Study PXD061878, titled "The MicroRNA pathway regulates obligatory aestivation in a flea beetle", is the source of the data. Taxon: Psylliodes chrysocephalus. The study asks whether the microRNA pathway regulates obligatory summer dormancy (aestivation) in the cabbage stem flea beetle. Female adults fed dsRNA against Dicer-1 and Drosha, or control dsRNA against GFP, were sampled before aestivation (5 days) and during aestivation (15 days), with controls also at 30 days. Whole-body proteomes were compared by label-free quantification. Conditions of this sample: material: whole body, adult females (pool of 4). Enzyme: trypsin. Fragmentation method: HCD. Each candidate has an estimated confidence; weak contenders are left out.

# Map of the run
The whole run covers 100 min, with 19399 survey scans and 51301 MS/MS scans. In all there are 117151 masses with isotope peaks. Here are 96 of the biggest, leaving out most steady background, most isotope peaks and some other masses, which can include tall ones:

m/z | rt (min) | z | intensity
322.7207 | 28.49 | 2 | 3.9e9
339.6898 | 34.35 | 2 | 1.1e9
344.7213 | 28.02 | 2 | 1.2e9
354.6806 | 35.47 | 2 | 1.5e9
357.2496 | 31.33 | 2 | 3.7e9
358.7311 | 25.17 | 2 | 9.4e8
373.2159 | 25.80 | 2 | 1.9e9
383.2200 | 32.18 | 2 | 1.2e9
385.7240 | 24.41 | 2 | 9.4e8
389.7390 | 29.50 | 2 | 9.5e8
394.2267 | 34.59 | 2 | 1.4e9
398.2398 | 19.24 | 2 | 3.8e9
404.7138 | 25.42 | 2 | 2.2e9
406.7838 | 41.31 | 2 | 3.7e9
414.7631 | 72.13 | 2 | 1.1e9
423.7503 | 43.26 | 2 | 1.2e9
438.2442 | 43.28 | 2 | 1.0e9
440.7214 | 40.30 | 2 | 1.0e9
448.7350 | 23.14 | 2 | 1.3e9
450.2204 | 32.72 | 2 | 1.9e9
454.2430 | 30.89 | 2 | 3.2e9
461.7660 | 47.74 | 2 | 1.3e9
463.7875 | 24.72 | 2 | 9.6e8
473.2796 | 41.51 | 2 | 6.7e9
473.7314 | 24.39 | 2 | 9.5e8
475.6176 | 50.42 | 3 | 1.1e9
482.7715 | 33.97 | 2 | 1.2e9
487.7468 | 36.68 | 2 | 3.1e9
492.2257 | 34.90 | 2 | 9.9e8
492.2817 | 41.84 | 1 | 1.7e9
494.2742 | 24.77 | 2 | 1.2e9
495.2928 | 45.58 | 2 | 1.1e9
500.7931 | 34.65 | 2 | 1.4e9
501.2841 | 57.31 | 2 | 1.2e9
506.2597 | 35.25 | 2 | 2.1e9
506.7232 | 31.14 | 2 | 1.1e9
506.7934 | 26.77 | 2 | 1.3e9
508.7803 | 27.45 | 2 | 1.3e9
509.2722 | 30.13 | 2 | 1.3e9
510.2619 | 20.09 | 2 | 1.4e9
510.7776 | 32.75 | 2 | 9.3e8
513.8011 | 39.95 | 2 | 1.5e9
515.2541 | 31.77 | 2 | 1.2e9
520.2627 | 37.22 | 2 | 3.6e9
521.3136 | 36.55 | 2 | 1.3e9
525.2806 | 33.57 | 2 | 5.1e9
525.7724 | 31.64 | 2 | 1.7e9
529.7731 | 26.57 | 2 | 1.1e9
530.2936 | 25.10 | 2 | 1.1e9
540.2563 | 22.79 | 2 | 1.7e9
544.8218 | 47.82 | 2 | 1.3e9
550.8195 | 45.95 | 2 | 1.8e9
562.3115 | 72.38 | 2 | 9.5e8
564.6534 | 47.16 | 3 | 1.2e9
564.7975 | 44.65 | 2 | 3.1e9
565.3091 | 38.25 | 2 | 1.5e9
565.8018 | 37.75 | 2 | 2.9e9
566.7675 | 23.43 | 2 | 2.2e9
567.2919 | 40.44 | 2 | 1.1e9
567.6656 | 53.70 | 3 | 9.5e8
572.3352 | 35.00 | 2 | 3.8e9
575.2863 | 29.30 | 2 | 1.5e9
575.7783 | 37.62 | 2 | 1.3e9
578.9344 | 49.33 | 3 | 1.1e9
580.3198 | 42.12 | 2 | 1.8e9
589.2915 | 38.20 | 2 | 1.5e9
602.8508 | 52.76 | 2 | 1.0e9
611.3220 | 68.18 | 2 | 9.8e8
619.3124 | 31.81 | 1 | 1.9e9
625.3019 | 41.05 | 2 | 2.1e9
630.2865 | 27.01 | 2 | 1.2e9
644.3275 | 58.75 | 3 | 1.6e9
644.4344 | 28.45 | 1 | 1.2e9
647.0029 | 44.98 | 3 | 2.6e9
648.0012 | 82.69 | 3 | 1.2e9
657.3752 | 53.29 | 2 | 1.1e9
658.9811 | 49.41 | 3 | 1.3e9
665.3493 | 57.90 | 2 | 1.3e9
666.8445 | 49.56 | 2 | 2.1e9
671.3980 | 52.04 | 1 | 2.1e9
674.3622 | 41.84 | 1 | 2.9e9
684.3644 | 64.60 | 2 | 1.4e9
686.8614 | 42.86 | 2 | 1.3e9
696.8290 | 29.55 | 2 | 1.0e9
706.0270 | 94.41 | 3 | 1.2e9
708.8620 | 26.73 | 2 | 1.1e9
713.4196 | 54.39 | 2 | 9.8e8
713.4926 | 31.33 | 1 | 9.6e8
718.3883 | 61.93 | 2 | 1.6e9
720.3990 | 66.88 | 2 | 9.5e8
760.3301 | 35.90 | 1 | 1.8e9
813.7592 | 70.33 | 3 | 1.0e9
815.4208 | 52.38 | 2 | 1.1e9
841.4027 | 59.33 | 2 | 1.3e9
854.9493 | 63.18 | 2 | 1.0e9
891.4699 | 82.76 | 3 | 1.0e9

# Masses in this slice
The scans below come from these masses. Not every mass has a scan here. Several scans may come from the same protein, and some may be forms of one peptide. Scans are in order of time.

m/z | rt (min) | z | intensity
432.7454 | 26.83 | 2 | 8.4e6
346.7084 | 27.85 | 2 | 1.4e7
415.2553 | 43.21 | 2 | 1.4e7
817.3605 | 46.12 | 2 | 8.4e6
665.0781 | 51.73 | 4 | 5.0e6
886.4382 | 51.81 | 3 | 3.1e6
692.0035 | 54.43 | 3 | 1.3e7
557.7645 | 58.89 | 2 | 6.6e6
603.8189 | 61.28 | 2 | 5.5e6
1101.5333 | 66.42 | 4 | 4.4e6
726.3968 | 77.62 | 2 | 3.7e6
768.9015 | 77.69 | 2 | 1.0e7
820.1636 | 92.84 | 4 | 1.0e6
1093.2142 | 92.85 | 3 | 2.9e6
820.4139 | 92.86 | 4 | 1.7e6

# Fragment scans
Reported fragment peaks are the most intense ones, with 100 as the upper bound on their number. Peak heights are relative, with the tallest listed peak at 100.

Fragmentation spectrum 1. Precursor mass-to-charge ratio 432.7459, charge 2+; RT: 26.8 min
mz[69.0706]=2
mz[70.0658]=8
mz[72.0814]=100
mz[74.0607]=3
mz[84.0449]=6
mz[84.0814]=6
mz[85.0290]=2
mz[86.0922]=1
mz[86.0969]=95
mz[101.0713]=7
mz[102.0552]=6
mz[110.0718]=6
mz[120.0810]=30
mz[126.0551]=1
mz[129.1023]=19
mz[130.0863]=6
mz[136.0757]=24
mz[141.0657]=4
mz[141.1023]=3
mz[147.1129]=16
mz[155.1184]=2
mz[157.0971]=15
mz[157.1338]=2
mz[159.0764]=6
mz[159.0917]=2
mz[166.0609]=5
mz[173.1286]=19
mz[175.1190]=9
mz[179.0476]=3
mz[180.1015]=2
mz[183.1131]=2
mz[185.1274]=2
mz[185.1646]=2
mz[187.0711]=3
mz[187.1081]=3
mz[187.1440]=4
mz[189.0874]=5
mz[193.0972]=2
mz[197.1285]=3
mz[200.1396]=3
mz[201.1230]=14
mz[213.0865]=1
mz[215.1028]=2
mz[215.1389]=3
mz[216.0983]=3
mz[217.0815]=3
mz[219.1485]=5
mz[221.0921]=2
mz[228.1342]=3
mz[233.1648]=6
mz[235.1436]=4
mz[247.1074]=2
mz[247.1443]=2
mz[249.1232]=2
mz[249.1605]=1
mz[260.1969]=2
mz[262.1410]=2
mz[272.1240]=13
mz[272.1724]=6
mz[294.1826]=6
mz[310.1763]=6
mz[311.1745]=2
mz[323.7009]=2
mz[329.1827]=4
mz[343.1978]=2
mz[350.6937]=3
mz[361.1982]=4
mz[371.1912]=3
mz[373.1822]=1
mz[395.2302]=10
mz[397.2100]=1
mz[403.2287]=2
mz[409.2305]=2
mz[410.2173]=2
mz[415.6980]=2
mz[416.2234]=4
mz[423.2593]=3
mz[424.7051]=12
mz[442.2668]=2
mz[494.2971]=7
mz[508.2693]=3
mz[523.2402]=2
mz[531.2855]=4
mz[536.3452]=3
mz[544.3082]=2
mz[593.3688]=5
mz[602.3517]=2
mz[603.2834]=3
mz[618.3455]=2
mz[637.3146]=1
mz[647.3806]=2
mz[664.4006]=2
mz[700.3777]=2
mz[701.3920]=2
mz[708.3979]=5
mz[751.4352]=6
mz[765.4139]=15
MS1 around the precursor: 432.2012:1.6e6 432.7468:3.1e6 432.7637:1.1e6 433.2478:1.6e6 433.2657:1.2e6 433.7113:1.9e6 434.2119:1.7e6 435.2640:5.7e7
Peptide: VGDVVTFK 0.99
Annotation: 147.1129 is y(1) +K | 294.1826 is y(2) +F | 395.2302 is y(3) +T | 494.2971 is y(4) +V | 593.3688 is y(5) +V | 708.3979 is y(6) +D | 765.4139 is y(7) +G | 157.0971 is b(2) +VG | 272.1240 is b(3) +D | 371.1912 is b(4) +V | 130.0863 is y(1)-17 | 129.1023 is a(2) | 343.1978 is a(4) | 72.0814 is imm(V) | 74.0607 is imm(T) | 84.0814 is imm(K-17) | 120.0810 is imm(F)

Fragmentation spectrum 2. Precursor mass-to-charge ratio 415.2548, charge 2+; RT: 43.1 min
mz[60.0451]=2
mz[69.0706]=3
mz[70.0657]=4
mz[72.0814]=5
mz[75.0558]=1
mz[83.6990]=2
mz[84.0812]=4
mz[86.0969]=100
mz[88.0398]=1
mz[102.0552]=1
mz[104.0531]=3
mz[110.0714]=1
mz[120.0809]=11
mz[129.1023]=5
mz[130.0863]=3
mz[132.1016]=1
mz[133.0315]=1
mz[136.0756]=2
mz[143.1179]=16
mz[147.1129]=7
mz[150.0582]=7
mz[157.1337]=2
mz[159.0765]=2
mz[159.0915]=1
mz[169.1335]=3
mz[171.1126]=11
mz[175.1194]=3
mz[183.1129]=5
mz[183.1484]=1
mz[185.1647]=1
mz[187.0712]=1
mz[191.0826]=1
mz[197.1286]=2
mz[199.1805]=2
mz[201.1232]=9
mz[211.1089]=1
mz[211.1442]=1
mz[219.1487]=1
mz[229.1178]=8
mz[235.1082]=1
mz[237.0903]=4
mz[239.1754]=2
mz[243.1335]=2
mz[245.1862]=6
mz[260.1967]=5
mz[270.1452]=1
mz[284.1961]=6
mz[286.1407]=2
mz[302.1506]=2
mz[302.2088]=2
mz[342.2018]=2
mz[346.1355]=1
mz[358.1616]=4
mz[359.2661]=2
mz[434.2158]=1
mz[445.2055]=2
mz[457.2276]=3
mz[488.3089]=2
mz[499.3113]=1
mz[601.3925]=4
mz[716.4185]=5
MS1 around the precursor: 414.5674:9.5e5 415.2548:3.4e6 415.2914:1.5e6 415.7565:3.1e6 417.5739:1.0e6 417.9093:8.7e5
Peptide: LDIEVLK 0.65 or IDLEVLK 0.30
These differ only by I and L, which have the same mass.
Annotation, taking the likeliest candidate: 147.1129 is y(1) +K | 260.1967 is y(2) +L | 359.2661 is y(3) +V | 488.3089 is y(4) +E | 601.3925 is y(5) +I | 716.4185 is y(6) +D | 229.1178 is b(2) +LD | 342.2018 is b(3) +I | 129.1023 is y(1)-18 | 130.0863 is y(1)-17 | 211.1089 is b(2)-18 | 201.1232 is a(2) | 243.1335 is internal-IE | 358.1616 is internal-DIE | 457.2276 is internal-DIEV | 72.0814 is imm(V) | 84.0812 is imm(K-17) | 86.0969 is imm(L/I) | 88.0398 is imm(D) | 102.0552 is imm(E)

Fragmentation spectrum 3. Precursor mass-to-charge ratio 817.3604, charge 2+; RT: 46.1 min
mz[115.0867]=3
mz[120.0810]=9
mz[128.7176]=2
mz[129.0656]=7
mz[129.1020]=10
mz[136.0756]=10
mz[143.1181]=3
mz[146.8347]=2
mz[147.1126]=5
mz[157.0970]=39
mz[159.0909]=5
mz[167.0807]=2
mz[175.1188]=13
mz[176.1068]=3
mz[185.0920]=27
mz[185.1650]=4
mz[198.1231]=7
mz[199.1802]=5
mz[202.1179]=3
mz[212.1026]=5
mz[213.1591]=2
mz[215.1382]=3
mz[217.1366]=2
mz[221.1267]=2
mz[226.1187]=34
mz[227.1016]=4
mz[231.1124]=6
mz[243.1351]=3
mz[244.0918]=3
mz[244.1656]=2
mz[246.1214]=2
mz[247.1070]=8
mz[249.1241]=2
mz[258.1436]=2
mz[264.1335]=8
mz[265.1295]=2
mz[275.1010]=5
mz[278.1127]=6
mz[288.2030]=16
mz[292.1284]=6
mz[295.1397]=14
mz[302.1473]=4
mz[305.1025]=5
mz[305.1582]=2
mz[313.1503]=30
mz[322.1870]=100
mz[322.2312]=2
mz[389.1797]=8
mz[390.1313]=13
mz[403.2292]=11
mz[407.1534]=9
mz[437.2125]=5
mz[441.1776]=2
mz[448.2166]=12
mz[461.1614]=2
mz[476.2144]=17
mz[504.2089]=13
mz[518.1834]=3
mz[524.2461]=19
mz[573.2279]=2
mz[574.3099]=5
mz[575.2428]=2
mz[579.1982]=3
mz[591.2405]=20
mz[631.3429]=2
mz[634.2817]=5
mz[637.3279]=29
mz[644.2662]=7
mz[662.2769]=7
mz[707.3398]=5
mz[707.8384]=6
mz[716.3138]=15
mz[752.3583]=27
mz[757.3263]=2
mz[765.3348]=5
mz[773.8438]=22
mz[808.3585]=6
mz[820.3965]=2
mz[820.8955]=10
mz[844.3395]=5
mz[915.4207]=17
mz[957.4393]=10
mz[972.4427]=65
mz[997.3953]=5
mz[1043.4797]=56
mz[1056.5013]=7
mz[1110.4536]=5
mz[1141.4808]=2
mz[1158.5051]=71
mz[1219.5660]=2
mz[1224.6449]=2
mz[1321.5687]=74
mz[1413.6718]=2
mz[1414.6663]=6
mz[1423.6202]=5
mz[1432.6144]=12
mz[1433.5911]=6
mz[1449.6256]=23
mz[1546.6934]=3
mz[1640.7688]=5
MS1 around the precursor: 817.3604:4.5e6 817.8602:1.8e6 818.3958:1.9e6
Peptide: SPQYDAGYDISDFR 0.99
Annotation: 175.1188 is y(1) +R | 322.1870 is y(2) +F | 437.2125 is y(3) +D | 524.2461 is y(4) +S | 637.3279 is y(5) +I | 752.3583 is y(6) +D | 915.4207 is y(7) +Y | 972.4427 is y(8) +G | 1043.4797 is y(9) +A | 1158.5051 is y(10) +D | 1321.5687 is y(11) +Y | 1449.6256 is y(12) +Q | 1546.6934 is y(13) +P | 773.8438 is y(13)^2 | 185.0920 is b(2) +SP | 313.1503 is b(3) +Q | 476.2144 is b(4) +Y | 591.2405 is b(5) +D | 662.2769 is b(6) +A | 997.3953 is b(9) +GYD | 305.1582 is y(2)-17 | 1141.4808 is y(10)-17 | 716.3138 is y(12)-18^2 | 765.3348 is y(13)-17^2 | 167.0807 is b(2)-18 | 295.1397 is b(3)-18 | 573.2279 is b(5)-18 | 644.2662 is b(6)-18 | 157.0970 is a(2) | 448.2166 is a(4) | 634.2817 is a(6) | 808.3585 is precursor-18^2 | 129.0656 is internal-AG | 198.1231 is internal-PQ-28 | 226.1187 is internal-PQ | 244.0918 is internal-DAG | 264.1335 is internal-QY-28 | 292.1284 is internal-QY | 389.1797 is internal-PQY | 407.1534 is internal-QYD | 504.2089 is internal-PQYD | 575.2428 is internal-PQYDA | 120.0810 is imm(F) | 136.0756 is imm(Y)

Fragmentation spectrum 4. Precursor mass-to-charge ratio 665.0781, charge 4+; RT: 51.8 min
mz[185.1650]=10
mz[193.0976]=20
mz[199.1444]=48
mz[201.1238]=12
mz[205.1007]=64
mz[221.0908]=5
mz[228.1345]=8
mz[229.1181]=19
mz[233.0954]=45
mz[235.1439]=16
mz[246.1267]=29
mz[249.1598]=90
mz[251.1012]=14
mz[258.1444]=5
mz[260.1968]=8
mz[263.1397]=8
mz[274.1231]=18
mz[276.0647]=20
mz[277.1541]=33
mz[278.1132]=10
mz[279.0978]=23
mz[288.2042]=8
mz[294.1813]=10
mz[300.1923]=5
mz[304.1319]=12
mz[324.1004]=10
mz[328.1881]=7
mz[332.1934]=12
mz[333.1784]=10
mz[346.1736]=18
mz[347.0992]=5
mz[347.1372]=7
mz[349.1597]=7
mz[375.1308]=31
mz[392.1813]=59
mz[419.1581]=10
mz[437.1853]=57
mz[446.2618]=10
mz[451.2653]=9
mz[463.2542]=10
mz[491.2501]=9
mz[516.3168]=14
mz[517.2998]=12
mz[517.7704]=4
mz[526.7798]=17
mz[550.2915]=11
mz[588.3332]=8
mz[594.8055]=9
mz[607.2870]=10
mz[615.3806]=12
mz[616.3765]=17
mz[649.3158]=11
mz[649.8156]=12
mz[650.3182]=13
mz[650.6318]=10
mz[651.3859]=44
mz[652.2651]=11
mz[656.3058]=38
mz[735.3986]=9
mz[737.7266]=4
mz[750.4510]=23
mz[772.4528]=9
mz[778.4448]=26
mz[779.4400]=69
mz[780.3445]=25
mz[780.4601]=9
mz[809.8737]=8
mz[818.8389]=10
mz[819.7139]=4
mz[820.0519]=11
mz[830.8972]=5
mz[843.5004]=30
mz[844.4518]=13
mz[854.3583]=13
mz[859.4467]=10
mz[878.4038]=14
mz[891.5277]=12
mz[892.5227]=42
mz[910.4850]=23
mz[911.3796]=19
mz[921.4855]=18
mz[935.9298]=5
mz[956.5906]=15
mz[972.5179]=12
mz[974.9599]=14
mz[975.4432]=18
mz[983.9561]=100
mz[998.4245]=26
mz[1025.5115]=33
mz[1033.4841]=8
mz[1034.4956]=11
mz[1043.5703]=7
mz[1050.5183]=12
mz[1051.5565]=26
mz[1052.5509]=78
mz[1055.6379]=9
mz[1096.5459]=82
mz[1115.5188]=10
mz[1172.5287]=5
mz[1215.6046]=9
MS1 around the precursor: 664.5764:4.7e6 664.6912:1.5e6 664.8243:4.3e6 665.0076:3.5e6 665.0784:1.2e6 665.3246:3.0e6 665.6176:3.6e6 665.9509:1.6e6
Peptide: VVLDYVPNHTSDQHEWFQEALK at M+2 0.99
Annotation: 260.1968 is y(2) +LK | 588.3332 is y(5) +QEA | 735.3986 is y(6) +F | 921.4855 is y(7) +W | 1050.5183 is y(8) +E | 809.8737 is y(13)^2 | 878.4038 is y(14)^2 +H | 983.9561 is y(16)^2 +PN | 656.3058 is y(16)^3 | 1033.4841 is y(17)^2 +V | 1172.5287 is y(19)^2 +DY | 819.7139 is y(20)^3 +L | 199.1444 is b(2) +VV | 1034.4956 is b(17)^2 | 649.3158 is y(10)-18^2 | 649.8156 is y(10)-17^2 | 974.9599 is y(16)-18^2 | 975.4432 is y(16)-17^2 | 650.3182 is y(10)-17^2 13C | 820.0519 is y(20)^3 13C

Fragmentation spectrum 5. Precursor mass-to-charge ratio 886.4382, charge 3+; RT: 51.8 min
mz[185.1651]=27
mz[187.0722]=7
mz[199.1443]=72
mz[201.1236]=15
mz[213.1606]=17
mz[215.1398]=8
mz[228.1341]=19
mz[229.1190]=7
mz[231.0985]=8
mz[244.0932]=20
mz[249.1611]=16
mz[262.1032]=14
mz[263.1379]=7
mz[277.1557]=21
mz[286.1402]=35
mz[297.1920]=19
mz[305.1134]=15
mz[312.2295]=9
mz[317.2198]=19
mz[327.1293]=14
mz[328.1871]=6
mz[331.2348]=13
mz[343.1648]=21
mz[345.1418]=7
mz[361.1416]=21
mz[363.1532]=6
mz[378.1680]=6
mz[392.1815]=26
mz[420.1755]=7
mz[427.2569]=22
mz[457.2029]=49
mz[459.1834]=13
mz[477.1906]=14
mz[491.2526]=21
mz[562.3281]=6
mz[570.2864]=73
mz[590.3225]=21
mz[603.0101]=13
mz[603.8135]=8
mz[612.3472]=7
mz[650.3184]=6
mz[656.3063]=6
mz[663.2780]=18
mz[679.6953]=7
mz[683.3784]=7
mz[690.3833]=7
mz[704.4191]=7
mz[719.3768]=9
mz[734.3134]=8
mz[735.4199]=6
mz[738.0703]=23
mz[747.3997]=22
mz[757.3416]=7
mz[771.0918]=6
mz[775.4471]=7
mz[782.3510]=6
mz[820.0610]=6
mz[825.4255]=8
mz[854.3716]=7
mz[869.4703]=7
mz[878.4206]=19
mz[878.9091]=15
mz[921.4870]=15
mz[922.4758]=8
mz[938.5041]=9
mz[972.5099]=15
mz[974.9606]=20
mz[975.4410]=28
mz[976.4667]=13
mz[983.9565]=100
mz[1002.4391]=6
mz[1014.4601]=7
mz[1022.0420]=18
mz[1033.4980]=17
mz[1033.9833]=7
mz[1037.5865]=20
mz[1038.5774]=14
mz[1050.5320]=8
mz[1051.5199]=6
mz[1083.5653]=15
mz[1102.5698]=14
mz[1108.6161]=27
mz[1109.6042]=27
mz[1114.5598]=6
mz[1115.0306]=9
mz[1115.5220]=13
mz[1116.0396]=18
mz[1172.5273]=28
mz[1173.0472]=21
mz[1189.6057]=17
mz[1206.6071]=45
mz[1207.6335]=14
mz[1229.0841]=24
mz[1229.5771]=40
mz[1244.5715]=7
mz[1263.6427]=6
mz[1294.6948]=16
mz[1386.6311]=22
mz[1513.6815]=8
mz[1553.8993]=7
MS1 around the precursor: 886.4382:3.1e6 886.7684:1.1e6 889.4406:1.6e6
Peptide: VVLDYVPNHTSDQHEWFQEALK at M+2 0.90
Annotation: 331.2348 is y(3) +ALK | 921.4870 is y(7) | 1050.5320 is y(8) +E | 878.4206 is y(14)^2 | 983.9565 is y(16)^2 +PN | 1033.4980 is y(17)^2 +V | 1115.0306 is y(18)^2 +Y | 1172.5273 is y(19)^2 +D | 1229.0841 is y(20)^2 +L | 199.1443 is b(2) +VV | 312.2295 is b(3) +L | 427.2569 is b(4) +D | 590.3225 is b(5) +Y | 974.9606 is y(16)-18^2 | 975.4410 is y(16)-17^2 | 1207.6335 is b(11)-18 | 562.3281 is a(5) | 328.1871 is internal-VLD | 378.1680 is internal-DYV | 392.1815 is internal-LDY | 491.2526 is internal-VLDY | 1229.5771 is y(20)^2 13C

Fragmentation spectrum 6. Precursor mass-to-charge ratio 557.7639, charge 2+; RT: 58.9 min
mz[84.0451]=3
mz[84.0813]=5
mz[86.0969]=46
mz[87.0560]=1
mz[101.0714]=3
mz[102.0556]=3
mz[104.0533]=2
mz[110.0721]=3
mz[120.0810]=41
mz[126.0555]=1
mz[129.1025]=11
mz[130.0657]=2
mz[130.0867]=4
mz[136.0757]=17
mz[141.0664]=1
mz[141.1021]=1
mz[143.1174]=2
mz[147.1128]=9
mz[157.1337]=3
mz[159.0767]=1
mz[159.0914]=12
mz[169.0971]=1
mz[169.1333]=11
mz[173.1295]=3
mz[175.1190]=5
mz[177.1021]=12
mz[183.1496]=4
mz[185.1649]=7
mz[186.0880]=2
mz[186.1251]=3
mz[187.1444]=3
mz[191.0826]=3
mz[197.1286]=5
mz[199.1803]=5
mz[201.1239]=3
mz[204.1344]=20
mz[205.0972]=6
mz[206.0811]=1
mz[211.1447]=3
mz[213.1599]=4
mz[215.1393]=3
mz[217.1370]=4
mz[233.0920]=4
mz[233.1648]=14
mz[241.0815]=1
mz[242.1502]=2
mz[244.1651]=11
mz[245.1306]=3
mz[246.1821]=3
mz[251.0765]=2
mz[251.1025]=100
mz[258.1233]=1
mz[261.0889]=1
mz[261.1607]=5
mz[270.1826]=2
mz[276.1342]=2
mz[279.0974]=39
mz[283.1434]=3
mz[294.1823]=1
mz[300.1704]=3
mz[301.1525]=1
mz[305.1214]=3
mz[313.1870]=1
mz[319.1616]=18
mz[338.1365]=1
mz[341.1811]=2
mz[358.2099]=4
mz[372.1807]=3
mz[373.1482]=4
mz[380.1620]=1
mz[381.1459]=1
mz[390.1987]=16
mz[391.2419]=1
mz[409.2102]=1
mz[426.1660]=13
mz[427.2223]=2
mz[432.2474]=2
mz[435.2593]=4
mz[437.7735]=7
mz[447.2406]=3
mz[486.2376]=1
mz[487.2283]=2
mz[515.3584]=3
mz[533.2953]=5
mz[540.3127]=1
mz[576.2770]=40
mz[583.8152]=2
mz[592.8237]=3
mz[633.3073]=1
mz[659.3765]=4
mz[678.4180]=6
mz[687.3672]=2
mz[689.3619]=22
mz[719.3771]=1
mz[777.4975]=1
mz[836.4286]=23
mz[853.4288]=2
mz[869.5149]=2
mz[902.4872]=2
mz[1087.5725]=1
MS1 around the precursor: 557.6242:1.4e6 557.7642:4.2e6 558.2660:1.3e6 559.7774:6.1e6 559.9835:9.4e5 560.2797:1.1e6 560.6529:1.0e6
Peptide: DYFIWADGK 0.99
Annotation: 147.1128 is y(1) +K | 204.1344 is y(2) +G | 319.1616 is y(3) +D | 390.1987 is y(4) +A | 576.2770 is y(5) +W | 689.3619 is y(6) +I | 836.4286 is y(7) +F | 279.0974 is b(2) +DY | 426.1660 is b(3) +F | 129.1025 is y(1)-18 | 130.0867 is y(1)-17 | 186.1251 is y(2)-18 | 301.1525 is y(3)-18 | 261.0889 is b(2)-18 | 251.1025 is a(2) | 233.1648 is internal-FI-28 | 258.1233 is internal-WA | 261.1607 is internal-FI | 300.1704 is internal-IW | 373.1482 is internal-WAD | 447.2406 is internal-FIW | 486.2376 is internal-IWAD | 84.0813 is imm(K-17) | 86.0969 is imm(L/I) | 120.0810 is imm(F) | 136.0757 is imm(Y) | 159.0914 is imm(W)

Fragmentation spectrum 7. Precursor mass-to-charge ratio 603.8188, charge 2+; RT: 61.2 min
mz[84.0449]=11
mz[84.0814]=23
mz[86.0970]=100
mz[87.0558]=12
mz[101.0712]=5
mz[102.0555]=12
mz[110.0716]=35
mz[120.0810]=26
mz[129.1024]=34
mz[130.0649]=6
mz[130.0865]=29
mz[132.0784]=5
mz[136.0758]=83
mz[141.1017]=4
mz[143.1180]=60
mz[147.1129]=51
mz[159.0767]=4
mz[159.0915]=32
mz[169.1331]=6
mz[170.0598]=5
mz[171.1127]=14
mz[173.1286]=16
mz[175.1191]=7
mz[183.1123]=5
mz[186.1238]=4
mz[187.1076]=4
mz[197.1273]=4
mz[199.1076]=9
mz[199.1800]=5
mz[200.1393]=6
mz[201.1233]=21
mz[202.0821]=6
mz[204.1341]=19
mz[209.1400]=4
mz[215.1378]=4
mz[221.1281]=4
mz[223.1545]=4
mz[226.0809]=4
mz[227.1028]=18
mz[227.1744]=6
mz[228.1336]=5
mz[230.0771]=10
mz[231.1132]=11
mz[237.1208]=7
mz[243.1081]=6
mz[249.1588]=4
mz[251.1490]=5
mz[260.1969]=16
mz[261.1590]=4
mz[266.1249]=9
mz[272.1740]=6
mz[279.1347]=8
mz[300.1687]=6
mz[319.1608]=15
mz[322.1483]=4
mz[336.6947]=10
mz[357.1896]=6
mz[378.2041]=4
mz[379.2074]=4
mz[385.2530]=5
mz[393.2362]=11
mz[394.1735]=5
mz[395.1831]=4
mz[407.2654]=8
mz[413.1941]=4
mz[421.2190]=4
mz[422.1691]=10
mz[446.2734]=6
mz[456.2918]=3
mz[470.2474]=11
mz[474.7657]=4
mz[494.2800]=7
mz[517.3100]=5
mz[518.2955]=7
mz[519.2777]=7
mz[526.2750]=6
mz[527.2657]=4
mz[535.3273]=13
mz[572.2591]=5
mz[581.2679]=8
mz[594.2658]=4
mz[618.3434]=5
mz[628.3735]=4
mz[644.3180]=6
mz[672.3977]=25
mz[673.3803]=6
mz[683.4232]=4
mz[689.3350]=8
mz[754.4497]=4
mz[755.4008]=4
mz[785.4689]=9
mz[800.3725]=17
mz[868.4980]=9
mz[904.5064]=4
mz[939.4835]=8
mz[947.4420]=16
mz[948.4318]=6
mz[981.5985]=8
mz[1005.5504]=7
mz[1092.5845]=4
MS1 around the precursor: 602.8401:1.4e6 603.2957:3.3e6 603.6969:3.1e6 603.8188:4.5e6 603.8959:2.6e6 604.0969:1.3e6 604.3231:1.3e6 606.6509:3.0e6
Peptide: [Gln->pyro-Glu]-QFYLHQFLK 0.99
Annotation: 147.1129 is y(1) +K | 260.1969 is y(2) +L | 407.2654 is y(3) +F | 535.3273 is y(4) +Q | 336.6947 is y(5)^2 +H | 785.4689 is y(6) +L | 393.2362 is y(6)^2 | 474.7657 is y(7)^2 +Y | 422.1691 is b(3) +[Gln->pyro-Glu]-QFY | 800.3725 is b(6) +LHQ | 947.4420 is b(7) +F | 129.1024 is y(1)-18 | 130.0865 is y(1)-17 | 517.3100 is y(4)-18 | 518.2955 is y(4)-17 | 84.0449 is a(1) | 231.1132 is a(2) | 394.1735 is a(3) | 223.1545 is internal-LH-28 | 251.1490 is internal-LH | 261.1590 is internal-FL | 266.1249 is internal-HQ | 379.2074 is internal-LHQ | 413.1941 is internal-HQF | 526.2750 is internal-LHQF | 84.0814 is imm(K-17) | 86.0970 is imm(L/I) | 101.0712 is imm(Q) | 110.0716 is imm(H) | 120.0810 is imm(F) | 136.0758 is imm(Y)

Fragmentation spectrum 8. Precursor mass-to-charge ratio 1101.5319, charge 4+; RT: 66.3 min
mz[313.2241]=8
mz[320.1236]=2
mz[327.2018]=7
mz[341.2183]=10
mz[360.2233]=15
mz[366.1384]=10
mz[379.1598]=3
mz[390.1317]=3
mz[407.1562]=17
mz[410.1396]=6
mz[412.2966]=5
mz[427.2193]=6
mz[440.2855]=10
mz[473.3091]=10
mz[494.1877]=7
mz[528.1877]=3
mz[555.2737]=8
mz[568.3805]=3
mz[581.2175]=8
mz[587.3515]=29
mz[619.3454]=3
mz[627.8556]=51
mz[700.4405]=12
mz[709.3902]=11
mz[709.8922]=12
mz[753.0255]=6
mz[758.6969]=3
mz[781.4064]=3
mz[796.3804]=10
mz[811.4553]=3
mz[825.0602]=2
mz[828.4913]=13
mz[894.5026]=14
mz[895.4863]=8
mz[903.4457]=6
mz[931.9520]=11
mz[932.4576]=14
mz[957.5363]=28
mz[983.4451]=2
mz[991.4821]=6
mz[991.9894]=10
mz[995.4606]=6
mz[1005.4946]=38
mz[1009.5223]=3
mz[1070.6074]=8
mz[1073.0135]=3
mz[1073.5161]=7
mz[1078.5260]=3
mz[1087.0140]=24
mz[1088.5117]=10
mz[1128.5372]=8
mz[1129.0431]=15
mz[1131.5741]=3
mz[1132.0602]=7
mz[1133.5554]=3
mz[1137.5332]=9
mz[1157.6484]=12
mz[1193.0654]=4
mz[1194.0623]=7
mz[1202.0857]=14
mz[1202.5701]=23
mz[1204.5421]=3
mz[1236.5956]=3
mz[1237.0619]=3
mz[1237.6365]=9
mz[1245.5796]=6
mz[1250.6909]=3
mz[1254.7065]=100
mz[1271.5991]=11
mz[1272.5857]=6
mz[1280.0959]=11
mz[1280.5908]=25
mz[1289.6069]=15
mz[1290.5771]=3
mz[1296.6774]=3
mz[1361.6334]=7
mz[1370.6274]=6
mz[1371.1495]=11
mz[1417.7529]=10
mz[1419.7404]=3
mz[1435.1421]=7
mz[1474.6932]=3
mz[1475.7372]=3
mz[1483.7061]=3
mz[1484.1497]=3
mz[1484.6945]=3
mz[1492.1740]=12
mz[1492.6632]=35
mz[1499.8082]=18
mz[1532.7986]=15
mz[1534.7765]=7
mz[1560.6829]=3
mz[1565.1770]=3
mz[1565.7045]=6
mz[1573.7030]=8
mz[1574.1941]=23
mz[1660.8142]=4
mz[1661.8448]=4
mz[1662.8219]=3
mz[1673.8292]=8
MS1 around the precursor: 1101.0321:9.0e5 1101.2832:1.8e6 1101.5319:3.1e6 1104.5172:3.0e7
Peptide: LGGIVKPNDGIC[Carbamidomethyl]HLSEDGFYTESSYQDYPSIEQINLNVK at M+3 0.70 or LGGIVKPNDGIC[Carbamidomethyl]HLSEDGFYTESSYQ[Deamidated]DYPSIEQINLNVK at M+2 0.30
Deamidation and a 13C precursor both add about 1 Da.
Annotation, taking the likeliest candidate: 360.2233 is y(3) +NVK | 473.3091 is y(4) +L | 587.3515 is y(5) +N | 700.4405 is y(6) +I | 828.4913 is y(7) +Q | 957.5363 is y(8) +E | 1070.6074 is y(9) +I | 1157.6484 is y(10) +S | 1254.7065 is y(11) +P | 627.8556 is y(11)^2 | 1417.7529 is y(12) +Y | 709.3902 is y(12)^2 | 1532.7986 is y(13) +D | 341.2183 is b(4) | 440.2855 is b(5) +V | 568.3805 is b(6) +K | 894.5026 is b(9) +PND | 781.4064 is b(15)^2 | 903.4457 is b(17)^2 +ED | 931.9520 is b(18)^2 +G | 1005.4946 is b(19)^2 +F | 1087.0140 is b(20)^2 +Y | 1137.5332 is b(21)^2 +T | 758.6969 is b(21)^3 | 1245.5796 is b(23)^2 +ES | 1370.6274 is b(25)^2 +SY | 1492.1740 is b(27)^2 +QD | 1573.7030 is b(28)^2 +Y | 811.4553 is y(7)-17 | 619.3454 is y(11)-17^2 | 1289.6069 is y(22)-17^2 | 1673.8292 is b(16)-17 | 1128.5372 is b(21)-18^2 | 1129.0431 is b(21)-17^2 | 1193.0654 is b(22)-18^2 | 1237.0619 is b(23)-17^2 | 1280.0959 is b(24)-18^2 | 1280.5908 is b(24)-17^2 | 1361.6334 is b(25)-18^2 | 1565.1770 is b(28)-17^2 | 313.2241 is a(4) | 320.1236 is internal-DGF | 327.2018 is internal-LNV | 379.1598 is internal-SYQ | 407.1562 is internal-YQD | 427.2193 is internal-PSIE | 494.1877 is internal-SYQD | 555.2737 is internal-PSIEQ | 709.8922 is y(12)^2 13C | 932.4576 is b(18)^2 13C | 1492.6632 is b(27)^2 13C | 1574.1941 is b(28)^2 13C

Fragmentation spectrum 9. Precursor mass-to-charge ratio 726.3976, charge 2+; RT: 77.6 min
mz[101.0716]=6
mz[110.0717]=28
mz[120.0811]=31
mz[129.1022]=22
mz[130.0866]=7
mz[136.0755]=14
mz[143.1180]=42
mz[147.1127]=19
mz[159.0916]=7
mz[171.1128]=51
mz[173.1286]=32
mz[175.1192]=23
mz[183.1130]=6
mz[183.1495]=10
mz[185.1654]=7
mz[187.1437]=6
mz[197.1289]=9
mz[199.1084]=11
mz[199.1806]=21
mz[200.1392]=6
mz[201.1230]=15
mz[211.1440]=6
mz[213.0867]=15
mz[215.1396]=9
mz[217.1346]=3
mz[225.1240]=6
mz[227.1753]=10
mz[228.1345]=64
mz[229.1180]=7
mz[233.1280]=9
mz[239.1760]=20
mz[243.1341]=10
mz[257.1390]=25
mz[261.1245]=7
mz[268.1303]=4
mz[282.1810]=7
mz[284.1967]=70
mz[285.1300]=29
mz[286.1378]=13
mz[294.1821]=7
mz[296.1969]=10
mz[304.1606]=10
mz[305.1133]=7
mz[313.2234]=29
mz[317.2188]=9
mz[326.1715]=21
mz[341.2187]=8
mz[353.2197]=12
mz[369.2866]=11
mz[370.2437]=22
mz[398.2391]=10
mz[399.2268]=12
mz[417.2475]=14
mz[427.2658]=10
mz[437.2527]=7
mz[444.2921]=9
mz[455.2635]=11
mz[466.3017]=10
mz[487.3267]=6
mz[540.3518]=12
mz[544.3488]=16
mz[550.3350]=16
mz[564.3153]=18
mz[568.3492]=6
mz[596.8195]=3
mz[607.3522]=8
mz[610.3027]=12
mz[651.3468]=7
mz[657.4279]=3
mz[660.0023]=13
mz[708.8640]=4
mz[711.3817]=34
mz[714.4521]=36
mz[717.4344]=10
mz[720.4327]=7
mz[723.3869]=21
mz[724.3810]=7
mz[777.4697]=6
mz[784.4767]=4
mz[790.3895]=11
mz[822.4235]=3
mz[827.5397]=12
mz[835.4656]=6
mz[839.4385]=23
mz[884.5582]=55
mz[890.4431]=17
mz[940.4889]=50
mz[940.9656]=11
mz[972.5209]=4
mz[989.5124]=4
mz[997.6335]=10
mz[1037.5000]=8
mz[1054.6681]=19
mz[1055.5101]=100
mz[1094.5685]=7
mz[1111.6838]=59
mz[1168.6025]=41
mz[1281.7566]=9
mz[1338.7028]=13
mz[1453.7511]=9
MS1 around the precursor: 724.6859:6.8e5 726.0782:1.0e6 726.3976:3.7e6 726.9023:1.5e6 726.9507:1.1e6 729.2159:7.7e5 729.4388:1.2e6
Peptide: LGLLDTQFFLER 0.99
Annotation: 175.1192 is y(1) +R | 304.1606 is y(2) +E | 417.2475 is y(3) +L | 564.3153 is y(4) +F | 711.3817 is y(5) +F | 839.4385 is y(6) +Q | 940.4889 is y(7) +T | 1055.5101 is y(8) +D | 1168.6025 is y(9) +L | 1338.7028 is y(11) +GL | 171.1128 is b(2) +LG | 284.1967 is b(3) +L | 822.4235 is y(6)-17 | 1037.5000 is y(8)-18 | 724.3810 is b(7)-17 | 143.1180 is a(2) | 101.0716 is imm(Q) | 120.0811 is imm(F)
Likely also present: SLPTSIYDTLDHYIDVAVR, 3+, precursor 726.71. Ions: 201.1230 is b(2) | 399.2268 is b(4) | 444.2921 is y(4) | 835.4656 is y(7) | 972.5209 is y(8)

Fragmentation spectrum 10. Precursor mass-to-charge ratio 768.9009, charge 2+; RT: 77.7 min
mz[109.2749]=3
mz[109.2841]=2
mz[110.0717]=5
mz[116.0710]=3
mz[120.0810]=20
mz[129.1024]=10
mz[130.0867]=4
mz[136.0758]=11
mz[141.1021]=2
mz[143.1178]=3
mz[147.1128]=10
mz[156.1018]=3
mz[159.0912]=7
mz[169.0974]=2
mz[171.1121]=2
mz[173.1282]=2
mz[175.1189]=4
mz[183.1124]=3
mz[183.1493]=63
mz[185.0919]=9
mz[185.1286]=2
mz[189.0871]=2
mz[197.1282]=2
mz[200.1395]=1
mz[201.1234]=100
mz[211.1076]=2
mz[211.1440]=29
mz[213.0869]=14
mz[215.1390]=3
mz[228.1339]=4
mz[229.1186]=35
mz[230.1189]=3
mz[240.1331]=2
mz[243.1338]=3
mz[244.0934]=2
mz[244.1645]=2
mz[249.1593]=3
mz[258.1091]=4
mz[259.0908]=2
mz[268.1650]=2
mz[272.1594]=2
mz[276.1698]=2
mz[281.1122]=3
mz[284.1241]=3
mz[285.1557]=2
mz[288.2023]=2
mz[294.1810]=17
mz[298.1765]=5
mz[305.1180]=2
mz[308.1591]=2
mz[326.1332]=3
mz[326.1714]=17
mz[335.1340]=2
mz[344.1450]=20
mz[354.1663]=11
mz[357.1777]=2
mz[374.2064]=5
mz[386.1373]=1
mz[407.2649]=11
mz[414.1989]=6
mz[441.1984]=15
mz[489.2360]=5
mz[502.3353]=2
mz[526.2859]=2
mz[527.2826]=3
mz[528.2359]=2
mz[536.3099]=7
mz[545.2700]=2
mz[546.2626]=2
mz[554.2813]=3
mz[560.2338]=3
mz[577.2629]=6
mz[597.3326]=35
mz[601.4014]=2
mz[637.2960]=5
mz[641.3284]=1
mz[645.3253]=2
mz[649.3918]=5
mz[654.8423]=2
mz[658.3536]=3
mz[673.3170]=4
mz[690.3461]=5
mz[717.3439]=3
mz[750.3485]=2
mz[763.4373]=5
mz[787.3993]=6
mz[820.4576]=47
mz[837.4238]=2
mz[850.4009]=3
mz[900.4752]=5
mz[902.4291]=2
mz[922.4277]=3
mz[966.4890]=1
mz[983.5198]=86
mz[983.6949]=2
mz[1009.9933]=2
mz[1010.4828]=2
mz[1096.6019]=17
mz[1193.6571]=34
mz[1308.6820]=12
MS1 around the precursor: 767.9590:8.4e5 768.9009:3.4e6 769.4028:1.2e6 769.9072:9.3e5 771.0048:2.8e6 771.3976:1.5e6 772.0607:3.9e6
Peptide: DIDPIYGNLEIFK 0.99
Annotation: 147.1128 is y(1) +K | 294.1810 is y(2) +F | 407.2649 is y(3) +I | 536.3099 is y(4) +E | 649.3918 is y(5) +L | 763.4373 is y(6) +N | 820.4576 is y(7) +G | 983.5198 is y(8) +Y | 1096.6019 is y(9) +I | 1193.6571 is y(10) +P | 597.3326 is y(10)^2 | 1308.6820 is y(11) +D | 654.8423 is y(11)^2 | 229.1186 is b(2) +DI | 344.1450 is b(3) +D | 441.1984 is b(4) +P | 554.2813 is b(5) +I | 717.3439 is b(6) +Y | 129.1024 is y(1)-18 | 130.0867 is y(1)-17 | 276.1698 is y(2)-18 | 966.4890 is y(8)-17 | 211.1076 is b(2)-18 | 326.1332 is b(3)-18 | 201.1234 is a(2) | 526.2859 is a(5) | 183.1493 is internal-PI-28 | 185.0919 is internal-DP-28 | 200.1395 is internal-NL-28 | 211.1440 is internal-PI | 213.0869 is internal-DP | 215.1390 is internal-LE-28 | 228.1339 is internal-NL | 243.1338 is internal-LE | 285.1557 is internal-GNL | 326.1714 is internal-IDP | 335.1340 is internal-YGN | 357.1777 is internal-NLE | 374.2064 is internal-PIY | 414.1989 is internal-GNLE | 489.2360 is internal-DPIY | 545.2700 is internal-PIYGN | 658.3536 is internal-PIYGNL | 120.0810 is imm(F) | 136.0758 is imm(Y)

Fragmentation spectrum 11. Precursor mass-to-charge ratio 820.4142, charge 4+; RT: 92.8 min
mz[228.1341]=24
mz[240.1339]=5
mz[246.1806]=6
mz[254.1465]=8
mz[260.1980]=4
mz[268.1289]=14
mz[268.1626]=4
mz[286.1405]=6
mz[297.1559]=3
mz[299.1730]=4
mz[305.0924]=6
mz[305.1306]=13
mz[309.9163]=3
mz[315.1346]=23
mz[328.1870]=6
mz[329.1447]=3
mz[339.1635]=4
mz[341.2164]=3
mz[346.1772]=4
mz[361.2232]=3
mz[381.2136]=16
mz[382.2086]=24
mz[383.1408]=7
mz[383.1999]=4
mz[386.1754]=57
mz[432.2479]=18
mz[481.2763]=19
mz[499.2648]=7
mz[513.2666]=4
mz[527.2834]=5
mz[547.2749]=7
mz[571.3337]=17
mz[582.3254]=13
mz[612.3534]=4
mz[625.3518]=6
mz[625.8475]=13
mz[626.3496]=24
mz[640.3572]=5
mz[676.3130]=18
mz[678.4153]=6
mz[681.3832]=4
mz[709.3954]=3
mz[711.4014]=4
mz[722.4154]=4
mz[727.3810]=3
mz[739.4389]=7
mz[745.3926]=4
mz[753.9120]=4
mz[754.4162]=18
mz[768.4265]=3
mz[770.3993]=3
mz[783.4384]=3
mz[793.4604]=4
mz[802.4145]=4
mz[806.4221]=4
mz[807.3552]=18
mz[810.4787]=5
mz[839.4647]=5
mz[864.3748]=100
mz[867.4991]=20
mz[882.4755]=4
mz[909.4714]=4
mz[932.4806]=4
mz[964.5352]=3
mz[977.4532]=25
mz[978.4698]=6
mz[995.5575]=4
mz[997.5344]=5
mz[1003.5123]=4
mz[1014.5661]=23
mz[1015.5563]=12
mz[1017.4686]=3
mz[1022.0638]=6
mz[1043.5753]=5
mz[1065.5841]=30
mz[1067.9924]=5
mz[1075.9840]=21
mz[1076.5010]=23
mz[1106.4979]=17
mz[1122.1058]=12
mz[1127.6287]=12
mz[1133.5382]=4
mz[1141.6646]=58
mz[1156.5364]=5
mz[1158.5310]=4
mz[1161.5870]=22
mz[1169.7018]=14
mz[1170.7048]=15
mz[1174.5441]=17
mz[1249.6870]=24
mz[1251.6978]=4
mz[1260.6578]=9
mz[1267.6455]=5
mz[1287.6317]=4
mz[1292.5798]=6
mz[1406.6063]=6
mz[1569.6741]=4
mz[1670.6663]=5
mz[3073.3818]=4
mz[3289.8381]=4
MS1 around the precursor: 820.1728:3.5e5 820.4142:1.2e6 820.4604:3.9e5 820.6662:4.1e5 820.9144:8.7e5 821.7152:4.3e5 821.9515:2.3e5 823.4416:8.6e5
Peptide: VDALNILAGFLPGVQVTYNGEEIGMEDGEVK at M+1 0.98
Annotation: 246.1806 is y(2) +VK | 432.2479 is y(4) +GE | 547.2749 is y(5) +D | 676.3130 is y(6) +E | 807.3552 is y(7) +M | 864.3748 is y(8) +G | 977.4532 is y(9) +I | 1106.4979 is y(10) +E | 1292.5798 is y(12) +GE | 1406.6063 is y(13) +N | 1569.6741 is y(14) +Y | 1075.9840 is y(20)^2 | 286.1405 is b(3) +VDA | 513.2666 is b(5) +LN | 626.3496 is b(6) +I | 739.4389 is b(7) +L | 810.4787 is b(8) +A | 867.4991 is b(9) +G | 1014.5661 is b(10) +F | 1127.6287 is b(11) +L | 268.1289 is b(3)-18 | 381.2136 is b(4)-18 | 722.4154 is b(7)-17 | 793.4604 is b(8)-17 | 997.5344 is b(10)-17 | 299.1730 is internal-ALN | 341.2164 is internal-LNI | 382.2086 is internal-PGVQ | 481.2763 is internal-PGVQV | 582.3254 is internal-PGVQVT

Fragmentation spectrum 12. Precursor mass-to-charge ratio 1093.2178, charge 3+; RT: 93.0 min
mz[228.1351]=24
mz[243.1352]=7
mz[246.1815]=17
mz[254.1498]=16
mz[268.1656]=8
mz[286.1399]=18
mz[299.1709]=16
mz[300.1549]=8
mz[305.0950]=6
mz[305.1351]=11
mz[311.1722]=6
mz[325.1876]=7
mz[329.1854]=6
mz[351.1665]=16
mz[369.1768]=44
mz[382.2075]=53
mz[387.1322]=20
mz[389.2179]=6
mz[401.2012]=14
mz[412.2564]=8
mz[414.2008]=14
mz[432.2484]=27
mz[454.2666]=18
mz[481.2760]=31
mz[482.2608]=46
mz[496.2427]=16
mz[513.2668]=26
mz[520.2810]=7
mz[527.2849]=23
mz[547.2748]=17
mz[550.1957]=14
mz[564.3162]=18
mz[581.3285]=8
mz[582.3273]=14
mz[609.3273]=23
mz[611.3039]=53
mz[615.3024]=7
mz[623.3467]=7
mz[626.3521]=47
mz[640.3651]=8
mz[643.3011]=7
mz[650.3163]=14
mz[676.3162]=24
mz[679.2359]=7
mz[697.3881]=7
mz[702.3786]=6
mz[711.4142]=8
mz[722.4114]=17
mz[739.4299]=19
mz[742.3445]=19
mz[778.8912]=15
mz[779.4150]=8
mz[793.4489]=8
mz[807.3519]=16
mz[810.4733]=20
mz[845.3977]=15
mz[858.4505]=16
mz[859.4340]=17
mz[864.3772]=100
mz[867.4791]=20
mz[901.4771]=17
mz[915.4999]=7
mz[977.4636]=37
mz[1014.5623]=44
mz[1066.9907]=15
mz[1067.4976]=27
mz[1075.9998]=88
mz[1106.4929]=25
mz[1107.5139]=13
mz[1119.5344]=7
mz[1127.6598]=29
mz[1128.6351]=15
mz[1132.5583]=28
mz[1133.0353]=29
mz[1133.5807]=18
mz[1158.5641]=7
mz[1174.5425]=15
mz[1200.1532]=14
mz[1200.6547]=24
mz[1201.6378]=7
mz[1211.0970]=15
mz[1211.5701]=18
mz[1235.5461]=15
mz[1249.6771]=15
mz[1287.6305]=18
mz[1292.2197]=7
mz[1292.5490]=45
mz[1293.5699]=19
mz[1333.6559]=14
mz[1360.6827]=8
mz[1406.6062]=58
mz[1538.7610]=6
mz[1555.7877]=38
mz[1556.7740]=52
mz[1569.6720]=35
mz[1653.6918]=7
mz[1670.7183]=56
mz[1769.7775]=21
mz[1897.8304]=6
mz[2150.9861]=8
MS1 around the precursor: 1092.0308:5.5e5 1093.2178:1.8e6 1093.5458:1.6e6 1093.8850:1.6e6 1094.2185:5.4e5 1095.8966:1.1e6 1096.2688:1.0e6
Peptide: VDALNILAGFLPGVQVTYNGEEIGMEDGEVK 0.99
Annotation: 246.1815 is y(2) +VK | 432.2484 is y(4) +GE | 547.2748 is y(5) +D | 676.3162 is y(6) +E | 807.3519 is y(7) +M | 864.3772 is y(8) +G | 977.4636 is y(9) +I | 1106.4929 is y(10) +E | 1235.5461 is y(11) +E | 1292.5490 is y(12) +G | 1406.6062 is y(13) +N | 1569.6720 is y(14) +Y | 1670.7183 is y(15) +T | 1769.7775 is y(16) +V | 1897.8304 is y(17) +Q | 2150.9861 is y(20) +PGV | 1075.9998 is y(20)^2 | 1132.5583 is y(21)^2 +L | 286.1399 is b(3) +VDA | 513.2668 is b(5) +LN | 626.3521 is b(6) +I | 739.4299 is b(7) +L | 810.4733 is b(8) +A | 867.4791 is b(9) +G | 1014.5623 is b(10) +F | 1127.6598 is b(11) +L | 1653.6918 is y(15)-17 | 1066.9907 is y(20)-18^2 | 1067.4976 is y(20)-17^2 | 496.2427 is b(5)-17 | 609.3273 is b(6)-17 | 722.4114 is b(7)-17 | 793.4489 is b(8)-17 | 228.1351 is internal-LN | 243.1352 is internal-EI | 254.1498 is internal-PGV | 268.1656 is internal-LPG | 299.1709 is internal-ALN | 300.1549 is internal-DAL | 382.2075 is internal-PGVQ | 389.2179 is internal-LAGF | 412.2564 is internal-ALNI | 414.2008 is internal-DALN | 481.2760 is internal-PGVQV | 582.3273 is internal-PGVQVT

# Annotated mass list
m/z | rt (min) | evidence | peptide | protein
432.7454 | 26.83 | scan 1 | VGDVVTFK | Integrin beta (A0A9P0CKE1)
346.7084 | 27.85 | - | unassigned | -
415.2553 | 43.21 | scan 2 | LDIEVLK (I or L uncertain) | Integrin beta (A0A9P0CKE1)
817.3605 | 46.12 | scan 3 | SPQYDAGYDISDFR | alpha-glucosidase (A0A9P0G5P4)
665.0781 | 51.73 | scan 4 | VVLDYVPNHTSDQHEWFQEALK at M+2 | alpha-glucosidase (A0A9P0G5P4)
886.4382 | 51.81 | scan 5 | VVLDYVPNHTSDQHEWFQEALK at M+2 | alpha-glucosidase (A0A9P0G5P4)
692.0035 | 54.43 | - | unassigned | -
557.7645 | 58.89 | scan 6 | DYFIWADGK | alpha-glucosidase (A0A9P0G5P4)
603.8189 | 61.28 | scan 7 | [Gln->pyro-Glu]-QFYLHQFLK | alpha-glucosidase (A0A9P0G5P4)
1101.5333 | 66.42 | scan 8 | LGGIVKPNDGIC[Carbamidomethyl]HLSEDGFYTESSYQDYPSIEQINLNVK at M+3 (uncertain) | Integrin beta (A0A9P0CKE1)
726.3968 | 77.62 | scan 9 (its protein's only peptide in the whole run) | LGLLDTQFFLER | Kelch-like protein diablo (A0A9P0G5A9) (rests on one peptide)
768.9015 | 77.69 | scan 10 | DIDPIYGNLEIFK | alpha-glucosidase (A0A9P0G5P4)
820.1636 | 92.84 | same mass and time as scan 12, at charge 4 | VDALNILAGFLPGVQVTYNGEEIGMEDGEVK | alpha-glucosidase (A0A9P0G5P4)
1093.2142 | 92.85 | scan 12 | VDALNILAGFLPGVQVTYNGEEIGMEDGEVK | alpha-glucosidase (A0A9P0G5P4)
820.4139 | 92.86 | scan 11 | VDALNILAGFLPGVQVTYNGEEIGMEDGEVK at M+1 | alpha-glucosidase (A0A9P0G5P4)

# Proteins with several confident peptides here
- Scans 1, 2 and 8: 3 peptides of Integrin beta (PSYICH_LOCUS2908, A0A9P0CKE1). These scans cover residues 340-378 and 469-483 of its 862 residues.
- Scans 3, 4, 5, 6, 7, 10, 11 and 12: 6 peptides of alpha-glucosidase (PSYICH_LOCUS1132, A0A9P0G5P4). These scans cover residues 78-104, 117-138, 145-153, 181-189 and 372-402 of its 566 residues.